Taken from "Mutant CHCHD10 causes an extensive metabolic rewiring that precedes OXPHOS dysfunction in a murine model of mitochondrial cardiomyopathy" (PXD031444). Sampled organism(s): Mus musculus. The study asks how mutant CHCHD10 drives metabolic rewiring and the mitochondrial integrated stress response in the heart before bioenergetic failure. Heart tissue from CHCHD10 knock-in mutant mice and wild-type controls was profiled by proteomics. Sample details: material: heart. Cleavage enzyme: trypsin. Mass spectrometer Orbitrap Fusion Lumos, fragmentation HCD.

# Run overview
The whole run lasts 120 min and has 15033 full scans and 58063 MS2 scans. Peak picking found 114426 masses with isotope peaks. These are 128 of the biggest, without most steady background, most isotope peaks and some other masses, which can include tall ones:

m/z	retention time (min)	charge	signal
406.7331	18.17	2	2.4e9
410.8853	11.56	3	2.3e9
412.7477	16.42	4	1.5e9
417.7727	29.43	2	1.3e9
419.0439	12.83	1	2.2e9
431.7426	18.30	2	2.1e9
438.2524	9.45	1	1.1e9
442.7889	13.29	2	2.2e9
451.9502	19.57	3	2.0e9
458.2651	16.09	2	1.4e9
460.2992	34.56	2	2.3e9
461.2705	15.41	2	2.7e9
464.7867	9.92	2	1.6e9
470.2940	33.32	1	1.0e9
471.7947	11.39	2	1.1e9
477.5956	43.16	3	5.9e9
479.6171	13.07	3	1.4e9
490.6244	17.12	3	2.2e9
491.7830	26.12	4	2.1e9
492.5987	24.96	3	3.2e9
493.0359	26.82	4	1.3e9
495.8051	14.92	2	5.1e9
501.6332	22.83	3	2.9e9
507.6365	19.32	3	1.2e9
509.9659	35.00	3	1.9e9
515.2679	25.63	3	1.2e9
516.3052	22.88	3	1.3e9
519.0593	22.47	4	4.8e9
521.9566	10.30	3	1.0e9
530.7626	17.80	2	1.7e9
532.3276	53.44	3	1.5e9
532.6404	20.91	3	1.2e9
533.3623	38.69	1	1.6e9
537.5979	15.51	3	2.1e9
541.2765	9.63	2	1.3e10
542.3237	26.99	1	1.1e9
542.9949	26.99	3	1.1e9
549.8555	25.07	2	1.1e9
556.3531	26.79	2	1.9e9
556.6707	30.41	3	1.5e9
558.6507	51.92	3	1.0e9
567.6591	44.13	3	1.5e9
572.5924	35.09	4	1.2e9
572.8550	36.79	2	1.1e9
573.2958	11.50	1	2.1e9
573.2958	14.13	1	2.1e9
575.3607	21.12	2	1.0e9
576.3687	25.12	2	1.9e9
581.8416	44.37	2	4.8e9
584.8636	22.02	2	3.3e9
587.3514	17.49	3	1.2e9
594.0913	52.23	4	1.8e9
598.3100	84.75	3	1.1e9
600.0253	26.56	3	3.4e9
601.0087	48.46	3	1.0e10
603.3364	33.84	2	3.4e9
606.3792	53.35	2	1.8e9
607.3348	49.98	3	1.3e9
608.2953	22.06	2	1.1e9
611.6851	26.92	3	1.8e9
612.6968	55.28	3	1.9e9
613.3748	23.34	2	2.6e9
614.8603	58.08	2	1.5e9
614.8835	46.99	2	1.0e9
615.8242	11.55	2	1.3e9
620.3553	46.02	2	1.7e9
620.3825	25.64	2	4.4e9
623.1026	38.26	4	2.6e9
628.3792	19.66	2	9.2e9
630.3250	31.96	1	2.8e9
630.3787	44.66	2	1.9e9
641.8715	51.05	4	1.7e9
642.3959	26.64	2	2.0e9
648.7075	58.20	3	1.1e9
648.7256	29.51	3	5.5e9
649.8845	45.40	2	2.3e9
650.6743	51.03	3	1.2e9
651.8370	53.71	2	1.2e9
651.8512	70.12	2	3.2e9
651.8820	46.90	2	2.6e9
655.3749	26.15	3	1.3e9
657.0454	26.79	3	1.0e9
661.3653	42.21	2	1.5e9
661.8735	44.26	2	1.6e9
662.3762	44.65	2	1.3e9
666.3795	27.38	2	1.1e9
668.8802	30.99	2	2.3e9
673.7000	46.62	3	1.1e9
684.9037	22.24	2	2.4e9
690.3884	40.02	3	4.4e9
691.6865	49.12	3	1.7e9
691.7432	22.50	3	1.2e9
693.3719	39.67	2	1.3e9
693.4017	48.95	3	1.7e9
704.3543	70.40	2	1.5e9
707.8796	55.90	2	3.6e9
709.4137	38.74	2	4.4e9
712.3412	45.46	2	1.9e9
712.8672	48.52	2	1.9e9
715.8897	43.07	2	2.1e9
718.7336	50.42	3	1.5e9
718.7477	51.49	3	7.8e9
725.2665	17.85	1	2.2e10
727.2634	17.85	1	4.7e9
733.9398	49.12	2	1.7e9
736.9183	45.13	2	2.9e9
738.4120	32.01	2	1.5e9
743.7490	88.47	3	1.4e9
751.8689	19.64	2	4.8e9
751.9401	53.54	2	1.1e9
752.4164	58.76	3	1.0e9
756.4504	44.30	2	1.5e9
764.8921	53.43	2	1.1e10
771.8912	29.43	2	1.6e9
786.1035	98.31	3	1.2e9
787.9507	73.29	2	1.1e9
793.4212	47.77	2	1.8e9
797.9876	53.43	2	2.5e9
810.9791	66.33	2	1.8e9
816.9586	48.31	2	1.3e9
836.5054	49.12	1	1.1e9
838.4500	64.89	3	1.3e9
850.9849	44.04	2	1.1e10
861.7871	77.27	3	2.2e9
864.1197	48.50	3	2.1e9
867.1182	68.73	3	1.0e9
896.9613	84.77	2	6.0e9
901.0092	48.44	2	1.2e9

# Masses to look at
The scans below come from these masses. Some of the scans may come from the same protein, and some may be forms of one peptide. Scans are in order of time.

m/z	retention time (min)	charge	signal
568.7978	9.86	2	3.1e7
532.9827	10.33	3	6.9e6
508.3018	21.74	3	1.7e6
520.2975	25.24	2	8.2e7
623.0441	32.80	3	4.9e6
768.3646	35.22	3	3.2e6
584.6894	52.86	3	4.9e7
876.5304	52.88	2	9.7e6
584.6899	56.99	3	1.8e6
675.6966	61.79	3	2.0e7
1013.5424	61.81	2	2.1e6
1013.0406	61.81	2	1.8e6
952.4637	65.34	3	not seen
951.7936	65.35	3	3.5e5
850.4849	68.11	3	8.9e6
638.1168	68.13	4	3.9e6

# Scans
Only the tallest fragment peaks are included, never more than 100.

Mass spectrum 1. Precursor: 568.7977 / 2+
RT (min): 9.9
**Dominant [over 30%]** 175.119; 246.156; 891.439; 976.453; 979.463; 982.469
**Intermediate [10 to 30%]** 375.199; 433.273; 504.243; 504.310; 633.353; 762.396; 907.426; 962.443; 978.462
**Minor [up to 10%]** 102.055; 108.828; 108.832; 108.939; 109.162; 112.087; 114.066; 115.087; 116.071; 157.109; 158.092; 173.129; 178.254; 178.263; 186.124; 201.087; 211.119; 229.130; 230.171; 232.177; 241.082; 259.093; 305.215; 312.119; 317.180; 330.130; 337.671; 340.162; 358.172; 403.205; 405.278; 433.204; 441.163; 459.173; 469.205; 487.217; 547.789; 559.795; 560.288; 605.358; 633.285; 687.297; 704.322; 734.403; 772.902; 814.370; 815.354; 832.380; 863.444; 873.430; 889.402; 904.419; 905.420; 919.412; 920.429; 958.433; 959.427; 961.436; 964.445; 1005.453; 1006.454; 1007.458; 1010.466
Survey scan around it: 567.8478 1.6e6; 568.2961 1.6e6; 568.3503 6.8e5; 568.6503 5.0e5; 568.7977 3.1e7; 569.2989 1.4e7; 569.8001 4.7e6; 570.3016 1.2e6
Sequence: [TMTpro]-QAEEEAR
Posterior probability: 99%
Source protein: Nexilin (Nexn, Q7TPW1)
Fragment matches: 102.055 = imm. E, 112.087 = imm. R-NH3, 157.109 = y1-H2O, 158.092 = y1-NH3, 175.119 = y1, 201.087 = int(AE), 229.130 = y2-NH3, 241.082 = int(EE-H2O), 246.156 = y2, 259.093 = int(EE), 305.215 = whole tag, 312.119 = int(AEE-H2O), 330.130 = int(AEE), 358.172 = y3-NH3, 375.199 = y3, 405.278 = a1, 433.273 = b1, 459.173 = int(AEEE), 487.217 = y4-NH3, 504.243 = y4, 504.310 = b2, 559.795 = prec-H2O++, 560.288 = prec-NH3++, 605.358 = a3, 633.285 = y5, 633.353 = b3, 687.297 = y6-NH3, 704.322 = y6, 734.403 = a4, 762.396 = b4, 863.444 = a5, 873.430 = b5-H2O, 891.439 = b5

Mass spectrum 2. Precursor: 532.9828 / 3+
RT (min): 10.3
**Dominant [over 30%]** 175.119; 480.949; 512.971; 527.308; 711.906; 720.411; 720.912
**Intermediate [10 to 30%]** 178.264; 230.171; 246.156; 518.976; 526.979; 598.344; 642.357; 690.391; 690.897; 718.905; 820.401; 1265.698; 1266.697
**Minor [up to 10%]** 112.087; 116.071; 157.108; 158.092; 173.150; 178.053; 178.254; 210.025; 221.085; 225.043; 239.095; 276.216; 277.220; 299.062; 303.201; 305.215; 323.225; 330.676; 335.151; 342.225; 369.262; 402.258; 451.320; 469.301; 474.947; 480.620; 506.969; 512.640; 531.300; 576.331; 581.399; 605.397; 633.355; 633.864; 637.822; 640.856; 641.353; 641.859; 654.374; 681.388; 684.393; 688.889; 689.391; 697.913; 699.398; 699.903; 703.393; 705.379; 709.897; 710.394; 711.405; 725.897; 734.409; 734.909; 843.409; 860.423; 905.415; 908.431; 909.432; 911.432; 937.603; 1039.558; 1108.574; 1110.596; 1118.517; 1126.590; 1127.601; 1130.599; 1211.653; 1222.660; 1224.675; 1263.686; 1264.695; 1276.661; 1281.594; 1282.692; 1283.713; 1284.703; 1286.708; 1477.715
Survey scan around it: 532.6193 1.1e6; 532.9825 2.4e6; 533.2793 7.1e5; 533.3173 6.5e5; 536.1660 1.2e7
Sequence: [TMTpro]-K[TMTpro]AEEEARR
Posterior probability: 99%
Source protein: Nexilin (Nexn, Q7TPW1)
Fragment matches: 112.087 = imm. R-NH3, 157.108 = y1-H2O, 158.092 = y1-NH3, 175.119 = y1, 305.215 = whole tag, 330.676 = y5++, 369.262 = b1++, 402.258 = y3, 469.301 = b3++, 526.979 = prec-H2O+++, 527.308 = prec-NH3+++, 531.300 = y4, 598.344 = b5++, 633.864 = b6++, 860.423 = y7, 937.603 = b3

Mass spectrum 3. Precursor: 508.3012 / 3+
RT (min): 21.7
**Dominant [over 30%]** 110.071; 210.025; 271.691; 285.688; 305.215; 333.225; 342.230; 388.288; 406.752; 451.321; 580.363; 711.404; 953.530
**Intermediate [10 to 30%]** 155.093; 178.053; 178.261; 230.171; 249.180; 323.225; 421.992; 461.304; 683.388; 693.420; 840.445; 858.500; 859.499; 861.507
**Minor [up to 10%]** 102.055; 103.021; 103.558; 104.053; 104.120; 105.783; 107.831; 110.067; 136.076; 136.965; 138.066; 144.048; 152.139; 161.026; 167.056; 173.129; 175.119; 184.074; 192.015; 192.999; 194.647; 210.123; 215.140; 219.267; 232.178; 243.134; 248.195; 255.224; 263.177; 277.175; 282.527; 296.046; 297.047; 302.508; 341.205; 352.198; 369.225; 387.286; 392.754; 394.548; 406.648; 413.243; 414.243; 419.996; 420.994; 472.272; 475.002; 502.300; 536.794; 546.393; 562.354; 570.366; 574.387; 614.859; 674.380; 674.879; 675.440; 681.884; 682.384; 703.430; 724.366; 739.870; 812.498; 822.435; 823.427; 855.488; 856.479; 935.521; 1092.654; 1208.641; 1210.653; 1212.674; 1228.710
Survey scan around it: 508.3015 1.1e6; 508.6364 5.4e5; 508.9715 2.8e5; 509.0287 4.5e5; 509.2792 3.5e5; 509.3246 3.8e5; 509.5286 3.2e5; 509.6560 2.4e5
Sequence: HK[TMTpro]LEMEK[TMTpro]
Posterior probability: 99%
Source protein: Nexilin (Nexn, Q7TPW1)
Fragment matches: 102.055 = imm. E, 104.053 = imm. M, 110.071 = imm. H, 215.140 = int(LE-CO), 243.134 = int(LE), 277.175 = b2-NH3++, 285.688 = b2++, 305.215 = whole tag, 333.225 = b3-H2O++, 342.230 = b3++, 406.752 = b4++, 451.321 = y1, 472.272 = b5++, 502.300 = prec-H2O+++, 536.794 = b6++, 546.393 = int(K[TMTpro]L), 562.354 = y2-H2O, 570.366 = b2, 580.363 = y2, 675.440 = int(K[TMTpro]LE), 693.420 = y6++, 711.404 = y3, 812.498 = b4, 822.435 = y4-H2O, 823.427 = y4-NH3, 840.445 = y4, 935.521 = y5-H2O, 953.530 = y5

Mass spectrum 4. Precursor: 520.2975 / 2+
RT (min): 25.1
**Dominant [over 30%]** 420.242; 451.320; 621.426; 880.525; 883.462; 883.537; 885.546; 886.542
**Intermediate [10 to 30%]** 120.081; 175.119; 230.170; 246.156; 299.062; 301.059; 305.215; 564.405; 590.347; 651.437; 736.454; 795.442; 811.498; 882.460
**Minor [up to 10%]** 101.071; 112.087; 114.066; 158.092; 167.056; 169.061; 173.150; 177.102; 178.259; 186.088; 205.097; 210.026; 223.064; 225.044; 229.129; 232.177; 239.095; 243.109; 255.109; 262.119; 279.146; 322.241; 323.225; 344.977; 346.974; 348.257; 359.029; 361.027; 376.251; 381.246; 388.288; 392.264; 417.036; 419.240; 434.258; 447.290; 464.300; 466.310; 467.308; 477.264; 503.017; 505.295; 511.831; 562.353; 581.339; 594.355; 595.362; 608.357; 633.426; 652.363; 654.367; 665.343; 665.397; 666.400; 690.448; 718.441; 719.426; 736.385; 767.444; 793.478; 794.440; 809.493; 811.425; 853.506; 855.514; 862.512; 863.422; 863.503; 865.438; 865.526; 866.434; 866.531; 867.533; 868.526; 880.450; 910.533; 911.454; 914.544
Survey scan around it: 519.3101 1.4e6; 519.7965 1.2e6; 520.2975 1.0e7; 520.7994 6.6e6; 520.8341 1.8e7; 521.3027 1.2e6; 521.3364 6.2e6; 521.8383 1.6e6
Sequence: [TMTpro]-AAFAEAR
Posterior probability: 90%
Source protein: Nexilin (Nexn, Q7TPW1)
Fragment matches: 112.087 = imm. R-NH3, 120.081 = imm. F, 158.092 = y1-NH3, 175.119 = y1, 229.129 = y2-NH3, 246.156 = y2, 305.215 = whole tag, 348.257 = a1, 376.251 = b1, 447.290 = b2, 594.355 = b3, 665.397 = b4, 794.440 = b5

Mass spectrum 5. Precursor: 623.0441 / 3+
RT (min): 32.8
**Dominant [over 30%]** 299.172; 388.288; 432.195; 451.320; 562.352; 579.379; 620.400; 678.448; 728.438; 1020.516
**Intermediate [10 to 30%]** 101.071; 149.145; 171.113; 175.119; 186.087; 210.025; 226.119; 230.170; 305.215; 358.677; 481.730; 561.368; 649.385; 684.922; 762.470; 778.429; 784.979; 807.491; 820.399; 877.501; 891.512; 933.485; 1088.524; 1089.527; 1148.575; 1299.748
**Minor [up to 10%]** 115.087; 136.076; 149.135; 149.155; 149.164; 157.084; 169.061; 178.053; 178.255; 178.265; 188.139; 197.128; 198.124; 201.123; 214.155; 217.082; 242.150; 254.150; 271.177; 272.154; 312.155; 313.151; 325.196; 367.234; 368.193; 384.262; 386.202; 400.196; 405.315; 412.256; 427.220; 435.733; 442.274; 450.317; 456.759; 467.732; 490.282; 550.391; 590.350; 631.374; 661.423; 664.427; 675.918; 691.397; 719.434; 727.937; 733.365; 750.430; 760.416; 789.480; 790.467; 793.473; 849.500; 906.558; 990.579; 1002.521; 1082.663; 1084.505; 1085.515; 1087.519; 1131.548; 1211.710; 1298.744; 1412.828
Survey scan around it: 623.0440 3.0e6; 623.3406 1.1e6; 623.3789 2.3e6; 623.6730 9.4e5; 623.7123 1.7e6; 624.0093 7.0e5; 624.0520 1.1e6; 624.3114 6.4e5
Sequence: IGQLSEK[TMTpro]EVQK[TMTpro]
Posterior probability: 99%
Source protein: Nexilin (Nexn, Q7TPW1)
Fragment matches: 101.071 = imm. Q, 171.113 = b2, 186.087 = int(GQ), 201.123 = int(LS), 214.155 = int(QL-CO), 217.082 = int(SE), 242.150 = int(QL), 271.177 = a3, 299.172 = b3, 305.215 = whole tag, 384.262 = a4, 386.202 = int(GQLS), 412.256 = b4, 451.320 = y1, 561.368 = y2-H2O, 562.352 = y2-NH3, 579.379 = y2, 620.400 = y5++, 631.374 = int(SEK[TMTpro]-H2O), 649.385 = int(SEK[TMTpro]), 661.423 = y3-NH3, 675.918 = y6-H2O++, 678.448 = y3, 684.922 = y6++, 691.397 = int(EK[TMTpro]E), 719.434 = y7-H2O++, 728.438 = y7++, 762.470 = int(LSEK[TMTpro]), 778.429 = int(SEK[TMTpro]E), 784.979 = y8++, 789.480 = y4-H2O, 790.467 = y4-NH3, 807.491 = y4

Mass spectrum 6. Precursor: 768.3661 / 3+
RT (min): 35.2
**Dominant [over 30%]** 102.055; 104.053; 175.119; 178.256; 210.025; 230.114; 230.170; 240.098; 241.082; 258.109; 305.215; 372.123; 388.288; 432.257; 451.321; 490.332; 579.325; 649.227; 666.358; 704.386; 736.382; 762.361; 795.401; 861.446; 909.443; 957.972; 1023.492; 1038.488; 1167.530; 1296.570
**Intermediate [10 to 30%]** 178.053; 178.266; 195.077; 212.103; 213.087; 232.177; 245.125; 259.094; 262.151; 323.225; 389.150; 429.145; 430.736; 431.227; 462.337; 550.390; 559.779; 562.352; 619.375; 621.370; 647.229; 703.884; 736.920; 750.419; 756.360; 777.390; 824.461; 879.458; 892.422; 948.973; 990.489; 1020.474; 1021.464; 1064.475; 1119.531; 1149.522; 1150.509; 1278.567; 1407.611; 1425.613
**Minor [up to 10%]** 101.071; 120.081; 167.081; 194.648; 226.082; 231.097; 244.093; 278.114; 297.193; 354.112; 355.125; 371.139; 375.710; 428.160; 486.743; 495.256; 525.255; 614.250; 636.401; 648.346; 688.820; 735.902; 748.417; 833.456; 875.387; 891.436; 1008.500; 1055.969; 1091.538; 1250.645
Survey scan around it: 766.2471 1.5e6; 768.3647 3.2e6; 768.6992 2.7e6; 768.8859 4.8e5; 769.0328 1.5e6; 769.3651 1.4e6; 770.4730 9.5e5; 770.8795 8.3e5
Sequence: QEMGK[TMTpro]EEEENESFGLSR
Posterior probability: 99%
Source protein: Nexilin (Nexn, Q7TPW1)
Fragment matches: 101.071 = a1, 102.055 = imm. E, 104.053 = imm. M, 120.081 = imm. F, 175.119 = y1, 226.082 = int(EN-H2O), 230.114 = a2, 231.097 = int(EE-CO), 240.098 = b2-H2O, 241.082 = b2-NH3, 244.093 = int(EN), 245.125 = y2-NH3, 258.109 = b2, 259.094 = int(EE), 262.151 = y2, 305.215 = whole tag, 371.139 = b3-H2O, 372.123 = b3-NH3, 389.150 = b3, 428.160 = b4-H2O, 429.145 = b4-NH3, 430.736 = b5-H2O++, 431.227 = b5-NH3++, 432.257 = y4, 462.337 = int(GK[TMTpro]-CO), 490.332 = int(GK[TMTpro]), 495.256 = b6-H2O++, 559.779 = b7-H2O++, 562.352 = int(K[TMTpro]E), 579.325 = y5, 619.375 = int(GK[TMTpro]E), 621.370 = int(MGK[TMTpro]), 648.346 = y6-H2O, 666.358 = y6, 688.820 = b9-H2O++, 748.417 = int(GK[TMTpro]EE), 750.419 = int(EMGK[TMTpro]), 762.361 = prec-H2O+++, 777.390 = y7-H2O, 795.401 = y7, 861.446 = b5-NH3, 891.436 = y8-H2O, 892.422 = y8-NH3, 909.443 = y8, 948.973 = y14-H2O++, 957.972 = y14++, 990.489 = b6-NH3, 1020.474 = y9-H2O, 1021.464 = b15++, 1023.492 = y15++, 1038.488 = y9, 1119.531 = b7-NH3, 1149.522 = y10-H2O, 1150.509 = y10-NH3, 1167.530 = y10, 1278.567 = y11-H2O, 1296.570 = y11, 1407.611 = y12-H2O, 1425.613 = y12

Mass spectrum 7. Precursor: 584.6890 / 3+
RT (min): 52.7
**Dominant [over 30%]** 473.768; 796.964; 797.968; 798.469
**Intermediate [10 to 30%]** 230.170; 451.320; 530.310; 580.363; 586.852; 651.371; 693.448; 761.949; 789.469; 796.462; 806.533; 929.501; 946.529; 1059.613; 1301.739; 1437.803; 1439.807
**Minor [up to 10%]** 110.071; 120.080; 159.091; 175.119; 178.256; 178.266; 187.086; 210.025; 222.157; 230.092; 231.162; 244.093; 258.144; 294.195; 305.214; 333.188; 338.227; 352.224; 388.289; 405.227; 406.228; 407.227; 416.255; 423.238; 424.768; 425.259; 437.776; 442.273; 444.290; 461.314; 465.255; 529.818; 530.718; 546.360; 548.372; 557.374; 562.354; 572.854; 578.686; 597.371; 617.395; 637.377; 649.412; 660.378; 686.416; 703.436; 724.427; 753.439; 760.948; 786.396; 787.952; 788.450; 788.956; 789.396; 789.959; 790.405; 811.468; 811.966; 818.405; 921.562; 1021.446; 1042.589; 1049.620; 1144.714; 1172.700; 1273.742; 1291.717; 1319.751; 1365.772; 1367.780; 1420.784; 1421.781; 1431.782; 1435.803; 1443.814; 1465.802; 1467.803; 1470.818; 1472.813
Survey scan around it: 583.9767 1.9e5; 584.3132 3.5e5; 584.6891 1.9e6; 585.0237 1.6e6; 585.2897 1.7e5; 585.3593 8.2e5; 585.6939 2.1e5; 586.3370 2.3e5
Sequence: [TMTpro]-RIEQDLLEK[TMTpro]
Posterior probability: 99%
Source protein: Nexilin (Nexn, Q7TPW1)
Fragment matches: 231.162 = b1++, 305.214 = whole tag, 352.224 = b3++, 416.255 = b4++, 451.320 = y1, 461.314 = b1, 465.255 = b5-NH3++, 473.768 = b5++, 530.310 = b6++, 557.374 = b2-NH3, 562.354 = y2-H2O, 578.686 = prec-H2O+++, 580.363 = y2, 586.852 = b7++, 637.377 = y8-H2O++, 651.371 = b8++, 686.416 = b3-NH3, 693.448 = y3, 703.436 = b3, 806.533 = y4, 921.562 = y5, 929.501 = b5-NH3, 946.529 = b5, 1042.589 = b6-NH3, 1049.620 = y6, 1059.613 = b6, 1172.700 = b7, 1273.742 = y8-H2O, 1301.739 = b8

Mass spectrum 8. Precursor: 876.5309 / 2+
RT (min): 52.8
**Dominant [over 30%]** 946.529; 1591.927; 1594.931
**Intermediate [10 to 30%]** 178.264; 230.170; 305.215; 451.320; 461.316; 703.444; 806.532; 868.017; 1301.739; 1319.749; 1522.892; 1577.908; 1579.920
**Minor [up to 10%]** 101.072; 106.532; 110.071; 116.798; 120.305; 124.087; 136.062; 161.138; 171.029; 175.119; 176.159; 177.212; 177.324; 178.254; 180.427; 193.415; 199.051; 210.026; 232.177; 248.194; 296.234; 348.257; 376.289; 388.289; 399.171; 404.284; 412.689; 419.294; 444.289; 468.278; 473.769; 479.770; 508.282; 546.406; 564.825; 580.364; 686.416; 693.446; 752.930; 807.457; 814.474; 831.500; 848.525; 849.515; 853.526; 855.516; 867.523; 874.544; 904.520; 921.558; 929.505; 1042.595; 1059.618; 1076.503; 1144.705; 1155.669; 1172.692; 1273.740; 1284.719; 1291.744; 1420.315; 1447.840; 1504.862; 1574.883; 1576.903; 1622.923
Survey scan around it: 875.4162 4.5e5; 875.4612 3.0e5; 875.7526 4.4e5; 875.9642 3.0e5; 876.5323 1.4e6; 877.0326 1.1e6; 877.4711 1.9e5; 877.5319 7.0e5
Same neutral mass as scan 7, in a different charge state and at about the same time. Recurring here: that scan's b6, b7, b8, y1, y2, y3, y4 and y5.
Sequence: [TMTpro]-RIEQDLLEK[TMTpro]
Posterior probability: 99%
Source protein: Nexilin (Nexn, Q7TPW1)
Fragment matches: 101.072 = imm. Q, 305.215 = whole tag, 451.320 = y1, 461.316 = b1, 473.769 = b5++, 546.406 = a2, 580.364 = y2, 686.416 = b3-NH3, 693.446 = y3, 703.444 = b3, 806.532 = y4, 814.474 = b4-NH3, 831.500 = b4, 867.523 = prec-H2O++, 868.017 = prec-NH3++, 921.558 = y5, 929.505 = b5-NH3, 946.529 = b5, 1042.595 = b6-NH3, 1059.618 = b6, 1144.705 = a7, 1155.669 = b7-NH3, 1172.692 = b7, 1273.740 = y8-H2O, 1284.719 = b8-NH3, 1291.744 = y8, 1301.739 = b8

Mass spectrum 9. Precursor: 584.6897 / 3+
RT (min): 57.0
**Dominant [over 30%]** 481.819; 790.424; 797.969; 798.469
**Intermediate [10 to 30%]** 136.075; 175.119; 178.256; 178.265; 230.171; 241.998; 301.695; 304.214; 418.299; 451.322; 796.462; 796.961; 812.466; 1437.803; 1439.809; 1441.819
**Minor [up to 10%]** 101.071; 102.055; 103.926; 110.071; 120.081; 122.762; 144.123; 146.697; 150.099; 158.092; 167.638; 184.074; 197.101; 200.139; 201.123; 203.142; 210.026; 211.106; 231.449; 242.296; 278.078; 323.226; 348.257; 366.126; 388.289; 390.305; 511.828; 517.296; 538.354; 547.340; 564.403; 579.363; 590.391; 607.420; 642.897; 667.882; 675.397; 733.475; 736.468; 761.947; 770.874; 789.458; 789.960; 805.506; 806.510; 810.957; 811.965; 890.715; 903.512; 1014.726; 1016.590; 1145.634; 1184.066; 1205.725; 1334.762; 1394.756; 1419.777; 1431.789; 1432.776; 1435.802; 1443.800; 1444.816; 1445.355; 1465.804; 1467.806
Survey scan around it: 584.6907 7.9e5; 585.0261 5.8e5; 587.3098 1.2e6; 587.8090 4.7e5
Sequence: [TMTpro]-IEQDLLEK[TMTpro]R
Posterior probability: 99%
Source protein: Nexilin (Nexn, Q7TPW1)
Fragment matches: 101.071 = imm. Q, 102.055 = imm. E, 158.092 = y1-NH3, 175.119 = y1, 304.214 = y2++, 390.305 = a1, 418.299 = b1, 481.819 = y5++, 547.340 = b2, 590.391 = y2-NH3, 607.420 = y2, 667.882 = y8++, 675.397 = b3, 736.468 = y3, 790.424 = b4, 903.512 = b5, 1016.590 = b6, 1145.634 = b7, 1205.725 = y7, 1334.762 = y8

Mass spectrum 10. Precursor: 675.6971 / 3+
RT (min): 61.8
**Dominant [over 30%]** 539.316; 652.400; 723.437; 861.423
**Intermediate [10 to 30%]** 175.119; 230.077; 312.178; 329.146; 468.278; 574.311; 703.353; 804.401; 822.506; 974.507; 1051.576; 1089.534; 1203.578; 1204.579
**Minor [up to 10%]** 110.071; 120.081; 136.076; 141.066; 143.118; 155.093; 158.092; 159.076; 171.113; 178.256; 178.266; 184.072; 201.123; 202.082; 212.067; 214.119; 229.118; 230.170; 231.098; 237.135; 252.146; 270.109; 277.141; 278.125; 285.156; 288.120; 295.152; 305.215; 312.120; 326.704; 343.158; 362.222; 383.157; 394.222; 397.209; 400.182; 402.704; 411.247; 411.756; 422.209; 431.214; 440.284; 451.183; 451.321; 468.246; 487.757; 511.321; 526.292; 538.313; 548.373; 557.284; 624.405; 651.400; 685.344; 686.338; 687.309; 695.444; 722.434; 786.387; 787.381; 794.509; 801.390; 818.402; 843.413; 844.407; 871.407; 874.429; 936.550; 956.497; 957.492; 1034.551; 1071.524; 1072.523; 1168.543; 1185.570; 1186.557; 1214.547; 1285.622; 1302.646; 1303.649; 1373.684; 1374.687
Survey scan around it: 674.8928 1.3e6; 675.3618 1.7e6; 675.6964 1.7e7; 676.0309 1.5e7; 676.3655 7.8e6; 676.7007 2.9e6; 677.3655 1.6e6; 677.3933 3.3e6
Sequence: [TMTpro]-YAIAVNDLGTEYVHR
Posterior probability: 99%
Source protein: Glutaminase kidney isoform, mitochondrial (Gls, D3Z7P3)
Fragment matches: 110.071 = imm. H, 136.076 = imm. Y, 141.066 = int(GT-H2O), 143.118 = int(AV-CO), 158.092 = y1-NH3, 159.076 = int(GT), 171.113 = int(AV), 175.119 = y1, 201.123 = int(DL-CO), 202.082 = int(ND-CO), 214.119 = int(VN), 229.118 = int(DL), 230.077 = int(ND), 231.098 = int(TE), 237.135 = int(VH), 270.109 = int(GTE-H2O), 285.156 = int(AVN), 288.120 = int(GTE), 295.152 = y2-NH3, 305.215 = whole tag, 312.178 = y2, 329.146 = int(VND), 394.222 = y3-NH3, 400.182 = int(AVND), 402.704 = y6++, 411.247 = y3, 422.209 = y7-H2O++, 431.214 = y7++, 440.284 = a1, 451.183 = int(GTEY), 468.278 = b1, 487.757 = y8++, 511.321 = a2, 539.316 = b2, 557.284 = y4-NH3, 574.311 = y4, 624.405 = a3, 652.400 = b3, 685.344 = y5-H2O, 695.444 = a4, 703.353 = y5, 723.437 = b4, 786.387 = y6-H2O, 787.381 = y6-NH3, 794.509 = a5, 804.401 = y6, 822.506 = b5, 843.413 = y7-H2O, 861.423 = y7, 936.550 = b6, 956.497 = y8-H2O, 957.492 = y8-H2O isotope, 974.507 = y8, 1034.551 = b7-NH3, 1051.576 = b7, 1071.524 = y9-H2O, 1089.534 = y9, 1185.570 = y10-H2O, 1186.557 = y10-NH3, 1203.578 = y10, 1204.579 = y10 isotope, 1285.622 = y11-NH3, 1302.646 = y11, 1303.649 = y11 isotope, 1373.684 = y12, 1374.687 = y12 isotope

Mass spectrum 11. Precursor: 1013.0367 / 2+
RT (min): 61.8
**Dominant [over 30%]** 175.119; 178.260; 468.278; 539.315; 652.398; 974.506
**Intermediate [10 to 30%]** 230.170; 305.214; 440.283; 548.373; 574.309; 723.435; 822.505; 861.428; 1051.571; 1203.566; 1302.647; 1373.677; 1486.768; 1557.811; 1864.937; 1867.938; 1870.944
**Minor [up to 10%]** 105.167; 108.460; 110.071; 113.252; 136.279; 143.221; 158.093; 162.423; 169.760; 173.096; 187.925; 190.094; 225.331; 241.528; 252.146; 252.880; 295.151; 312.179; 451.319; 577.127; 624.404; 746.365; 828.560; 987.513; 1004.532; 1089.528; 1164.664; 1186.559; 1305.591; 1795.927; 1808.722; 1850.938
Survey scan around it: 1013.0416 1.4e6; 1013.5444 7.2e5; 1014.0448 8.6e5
The same neutral mass as scan 10, in a different charge state and at about the same time. The peaks in common include scan 10's y2, y4, y7, y8, y9, y10, y11 and y12.
Sequence: [TMTpro]-YAIAVNDLGTEYVHR
Posterior probability: 99%
Source protein: Glutaminase kidney isoform, mitochondrial (Gls, D3Z7P3)
Fragment matches: 110.071 = imm. H, 158.093 = y1-NH3, 175.119 = y1, 295.151 = y2-NH3, 305.214 = whole tag, 312.179 = y2, 440.283 = a1, 468.278 = b1, 539.315 = b2, 574.309 = y4, 624.404 = a3, 652.398 = b3, 723.435 = b4, 822.505 = b5, 861.428 = y7, 974.506 = y8, 1004.532 = prec-NH3++, 1051.571 = b7, 1089.528 = y9, 1164.664 = b8, 1186.559 = y10-NH3, 1203.566 = y10, 1302.647 = y11, 1373.677 = y12, 1486.768 = y13, 1557.811 = y14, 1850.938 = b14

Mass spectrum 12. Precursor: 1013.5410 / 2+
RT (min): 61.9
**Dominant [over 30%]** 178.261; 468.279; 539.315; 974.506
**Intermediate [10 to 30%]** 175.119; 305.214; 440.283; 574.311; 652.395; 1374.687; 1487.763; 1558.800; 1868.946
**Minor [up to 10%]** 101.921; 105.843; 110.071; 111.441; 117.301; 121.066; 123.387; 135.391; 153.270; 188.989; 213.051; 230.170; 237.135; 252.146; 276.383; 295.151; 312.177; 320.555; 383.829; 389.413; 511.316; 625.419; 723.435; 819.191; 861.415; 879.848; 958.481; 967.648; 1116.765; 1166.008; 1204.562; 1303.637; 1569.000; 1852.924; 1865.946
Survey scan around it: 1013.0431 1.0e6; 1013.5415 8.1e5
Compared with scan 10, this peptide measures about 1.00 Da heavier. Recurring here: scan 10's b2, b3, b4, y1, y2, y4, y7 and y8. Shifted by that mass: scan 10's y10 to 1204.562, y11 to 1303.637, y12 to 1374.687.
Sequence: [TMTpro]-YAIAVN[Deamidated]DLGTEYVHR
Posterior probability: 80%
Source protein: Glutaminase kidney isoform, mitochondrial (Gls, D3Z7P3), if the peptide is right
Fragment matches: 110.071 = imm. H, 175.119 = y1, 237.135 = int(VH), 295.151 = y2-NH3, 305.214 = whole tag, 312.177 = y2, 440.283 = a1, 468.279 = b1, 511.316 = a2, 539.315 = b2, 574.311 = y4, 652.395 = b3, 723.435 = b4, 861.415 = y7, 974.506 = y8, 1204.562 = y10, 1303.637 = y11, 1374.687 = y12, 1487.763 = y13, 1558.800 = y14

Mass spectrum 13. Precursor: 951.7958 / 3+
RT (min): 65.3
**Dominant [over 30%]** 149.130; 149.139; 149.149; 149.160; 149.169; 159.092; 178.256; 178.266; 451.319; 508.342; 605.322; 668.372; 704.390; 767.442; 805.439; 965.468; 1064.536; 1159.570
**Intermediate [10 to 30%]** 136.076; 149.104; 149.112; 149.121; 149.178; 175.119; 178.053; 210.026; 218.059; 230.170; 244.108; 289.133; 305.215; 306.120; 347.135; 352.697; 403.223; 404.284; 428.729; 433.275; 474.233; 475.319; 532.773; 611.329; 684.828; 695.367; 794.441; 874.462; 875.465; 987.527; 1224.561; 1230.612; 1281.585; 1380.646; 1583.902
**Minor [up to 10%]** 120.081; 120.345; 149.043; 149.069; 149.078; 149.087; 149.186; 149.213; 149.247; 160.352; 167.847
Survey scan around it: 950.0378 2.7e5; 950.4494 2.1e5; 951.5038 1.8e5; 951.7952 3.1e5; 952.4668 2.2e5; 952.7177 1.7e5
Sequence: [TMTpro]-QGDVTC[Carbamidomethyl]VC[Carbamidomethyl]GVGWAGDGYVC[Carbamidomethyl]GK[TMTpro]
Posterior probability: 99%
Source protein: Thrombospondin-4 (Thbs4, Q9Z1T2)
Fragment matches: 136.076 = imm. Y, 159.092 = imm. W, 218.059 = int(C[Carbamidomethyl]G), 244.108 = int(GW), 305.215 = whole tag, 433.275 = b1, 451.319 = y1, 508.342 = y2, 605.322 = b3, 668.372 = y3, 704.390 = b4, 767.442 = y4, 805.439 = b5, 965.468 = b6, 987.527 = y6, 1064.536 = b7, 1159.570 = y8, 1224.561 = b8, 1230.612 = y9, 1281.585 = b9, 1380.646 = b10

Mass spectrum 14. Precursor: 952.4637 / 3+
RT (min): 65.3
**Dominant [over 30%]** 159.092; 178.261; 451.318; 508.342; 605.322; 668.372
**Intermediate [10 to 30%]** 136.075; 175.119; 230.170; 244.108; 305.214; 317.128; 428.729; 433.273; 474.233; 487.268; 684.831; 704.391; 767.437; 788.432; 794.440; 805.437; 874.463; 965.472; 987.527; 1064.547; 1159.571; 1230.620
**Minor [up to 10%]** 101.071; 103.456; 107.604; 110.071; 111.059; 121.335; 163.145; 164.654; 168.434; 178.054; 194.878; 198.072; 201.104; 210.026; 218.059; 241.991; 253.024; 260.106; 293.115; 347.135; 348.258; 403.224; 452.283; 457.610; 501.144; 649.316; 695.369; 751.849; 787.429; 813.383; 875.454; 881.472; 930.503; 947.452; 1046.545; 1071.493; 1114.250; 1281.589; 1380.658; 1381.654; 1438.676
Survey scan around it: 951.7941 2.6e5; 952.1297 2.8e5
Sequence: [TMTpro]-QGDVTC[Carbamidomethyl]VC[Carbamidomethyl]GVGWAGDGYVC[Carbamidomethyl]GK[TMTpro] isolated at M+2
Posterior probability: 99%
Source protein: Thrombospondin-4 (Thbs4, Q9Z1T2)
Fragment matches: 101.071 = imm. Q, 136.075 = imm. Y, 159.092 = imm. W, 218.059 = int(C[Carbamidomethyl]G), 244.108 = int(GW), 260.106 = int(C[Carbamidomethyl]V), 305.214 = whole tag, 317.128 = int(VC[Carbamidomethyl]G), 433.273 = b1, 451.318 = y1, 508.342 = y2, 605.322 = b3, 668.372 = y3, 704.391 = b4, 767.437 = y4, 787.429 = b5-H2O, 788.432 = b5-H2O isotope, 805.437 = b5, 930.503 = y5, 947.452 = b6-H2O, 965.472 = b6, 987.527 = y6, 1064.547 = b7, 1159.571 = y8, 1230.620 = y9, 1281.589 = b9, 1380.658 = b10, 1381.654 = b10 isotope

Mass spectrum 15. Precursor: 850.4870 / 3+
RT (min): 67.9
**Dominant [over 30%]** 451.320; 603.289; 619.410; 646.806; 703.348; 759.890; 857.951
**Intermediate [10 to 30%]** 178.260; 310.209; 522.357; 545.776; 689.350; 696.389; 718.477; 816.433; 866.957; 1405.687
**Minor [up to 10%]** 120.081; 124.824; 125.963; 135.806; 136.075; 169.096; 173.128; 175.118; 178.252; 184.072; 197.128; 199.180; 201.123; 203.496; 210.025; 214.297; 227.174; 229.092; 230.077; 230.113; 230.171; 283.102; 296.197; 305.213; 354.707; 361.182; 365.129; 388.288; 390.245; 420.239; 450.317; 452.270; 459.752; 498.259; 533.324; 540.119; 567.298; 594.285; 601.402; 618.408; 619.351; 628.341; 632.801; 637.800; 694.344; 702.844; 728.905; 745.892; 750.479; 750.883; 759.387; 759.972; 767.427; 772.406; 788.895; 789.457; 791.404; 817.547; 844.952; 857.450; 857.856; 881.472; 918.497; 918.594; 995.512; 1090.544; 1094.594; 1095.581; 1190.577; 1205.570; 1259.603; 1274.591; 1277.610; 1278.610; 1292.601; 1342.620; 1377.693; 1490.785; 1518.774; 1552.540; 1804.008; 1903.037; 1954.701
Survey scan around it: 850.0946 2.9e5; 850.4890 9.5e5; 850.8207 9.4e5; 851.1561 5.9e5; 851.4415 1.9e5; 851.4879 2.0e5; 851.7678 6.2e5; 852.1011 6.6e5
Sequence: [TMTpro]-RAEQEGDDSLLITVVPAK[TMTpro]
Posterior probability: 99%
Source protein: a variant or close relative of Nexilin (Nexn, Q7TPW1)
Fragment matches: 169.096 = int(PA), 173.128 = int(SL-CO), 197.128 = int(VP), 199.180 = int(LL-CO), 201.123 = int(SL), 227.174 = int(LL), 296.197 = int(VVP), 305.213 = whole tag, 310.209 = y3++, 451.320 = y1, 459.752 = b5++, 522.357 = y2, 545.776 = b7++, 594.285 = b8-H2O++, 601.402 = y3-H2O, 603.289 = b8++, 619.410 = y3, 637.800 = b9-H2O++, 646.806 = b9++, 694.344 = b10-H2O++, 703.348 = b10++, 718.477 = y4, 750.883 = b11-H2O++, 759.890 = b11++, 789.457 = b4, 816.433 = b12++, 817.547 = y5, 857.951 = b13-H2O++, 866.957 = b13++, 918.497 = b5, 918.594 = y6, 1090.544 = b7, 1205.570 = b8, 1274.591 = b9-H2O, 1292.601 = b9, 1377.693 = a10, 1405.687 = b10, 1490.785 = a11, 1518.774 = b11
Apparently also in the isolation window: [TMTpro]-DLYANNVLSGGTTM[Oxidation]YPGIADR/3 at m/z 850.10, with 175.118 = y1, 361.182 = y3, 533.324 = b2, 628.341 = y6, 696.389 = b3, 767.427 = b4, 791.404 = y7, 881.472 = b5, 995.512 = b6

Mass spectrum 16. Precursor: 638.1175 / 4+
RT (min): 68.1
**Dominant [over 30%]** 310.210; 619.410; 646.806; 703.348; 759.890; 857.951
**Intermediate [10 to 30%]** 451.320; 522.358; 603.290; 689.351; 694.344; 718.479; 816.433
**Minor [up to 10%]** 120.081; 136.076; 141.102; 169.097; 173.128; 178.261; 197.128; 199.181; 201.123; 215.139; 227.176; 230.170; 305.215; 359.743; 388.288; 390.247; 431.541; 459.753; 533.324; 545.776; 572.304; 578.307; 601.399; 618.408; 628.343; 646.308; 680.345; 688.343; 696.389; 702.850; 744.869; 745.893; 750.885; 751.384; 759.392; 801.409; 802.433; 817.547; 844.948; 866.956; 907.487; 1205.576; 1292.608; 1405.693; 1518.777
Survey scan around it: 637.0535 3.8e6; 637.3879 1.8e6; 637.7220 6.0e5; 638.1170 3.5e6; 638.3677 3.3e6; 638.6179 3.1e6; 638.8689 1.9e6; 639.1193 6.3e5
Same neutral mass as scan 15, at another charge and at about the same time. The peaks in common include that scan's b12++, b13++, y1, y2, y3, y3++, y4 and y5.
Sequence: [TMTpro]-RAEQEGDDSLLITVVPAK[TMTpro]
Posterior probability: 99%
Source protein: a variant or close relative of Nexilin (Nexn, Q7TPW1)
Fragment matches: 141.102 = int(PA-CO), 169.097 = int(PA), 173.128 = int(SL-CO), 197.128 = int(VP), 199.181 = int(LL-CO), 201.123 = int(SL), 215.139 = int(IT), 227.176 = int(LL), 305.215 = whole tag, 310.210 = y3++, 359.743 = y4++, 451.320 = y1, 459.753 = b5++, 522.358 = y2, 545.776 = b7++, 601.399 = y3-H2O, 603.290 = b8++, 619.410 = y3, 646.806 = b9++, 694.344 = b10-H2O++, 703.348 = b10++, 718.479 = y4, 750.885 = b11-H2O++, 751.384 = b11-NH3++, 759.890 = b11++, 816.433 = b12++, 817.547 = y5, 857.951 = b13-H2O++, 866.956 = b13++, 907.487 = b14-H2O++, 1205.576 = b8, 1292.608 = b9, 1405.693 = b10, 1518.777 = b11

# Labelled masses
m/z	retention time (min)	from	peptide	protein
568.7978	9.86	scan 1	[TMTpro]-QAEEEAR	Nexn
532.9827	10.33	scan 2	[TMTpro]-K[TMTpro]AEEEARR	Nexn
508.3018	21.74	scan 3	HK[TMTpro]LEMEK[TMTpro]	Nexn
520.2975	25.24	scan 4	[TMTpro]-AAFAEAR	Nexn
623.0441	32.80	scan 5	IGQLSEK[TMTpro]EVQK[TMTpro]	Nexn
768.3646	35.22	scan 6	QEMGK[TMTpro]EEEENESFGLSR	Nexn
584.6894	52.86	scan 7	[TMTpro]-RIEQDLLEK[TMTpro]	Nexn
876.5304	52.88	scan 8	[TMTpro]-RIEQDLLEK[TMTpro]	Nexn
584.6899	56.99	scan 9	[TMTpro]-IEQDLLEK[TMTpro]R	Nexn
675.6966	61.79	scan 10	[TMTpro]-YAIAVNDLGTEYVHR	Gls
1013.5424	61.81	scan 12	[TMTpro]-YAIAVN[Deamidated]DLGTEYVHR (uncertain)	Gls, if the peptide is right
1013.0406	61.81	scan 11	[TMTpro]-YAIAVNDLGTEYVHR	Gls
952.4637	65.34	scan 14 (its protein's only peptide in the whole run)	[TMTpro]-QGDVTC[Carbamidomethyl]VC[Carbamidomethyl]GVGWAGDGYVC[Carbamidomethyl]GK[TMTpro] isolated at M+2	Thbs4 (rests on one peptide)
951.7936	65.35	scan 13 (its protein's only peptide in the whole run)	[TMTpro]-QGDVTC[Carbamidomethyl]VC[Carbamidomethyl]GVGWAGDGYVC[Carbamidomethyl]GK[TMTpro]	Thbs4 (rests on one peptide)
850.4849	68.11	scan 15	[TMTpro]-RAEQEGDDSLLITVVPAK[TMTpro]	a variant or close relative of Nexn
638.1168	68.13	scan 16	[TMTpro]-RAEQEGDDSLLITVVPAK[TMTpro]	a variant or close relative of Nexn

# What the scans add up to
- Scans 1, 2, 3, 4, 5, 6, 7, 8, 9, 15 and 16: 9 peptides of Nexilin (Nexn, Q7TPW1) or of its close relatives.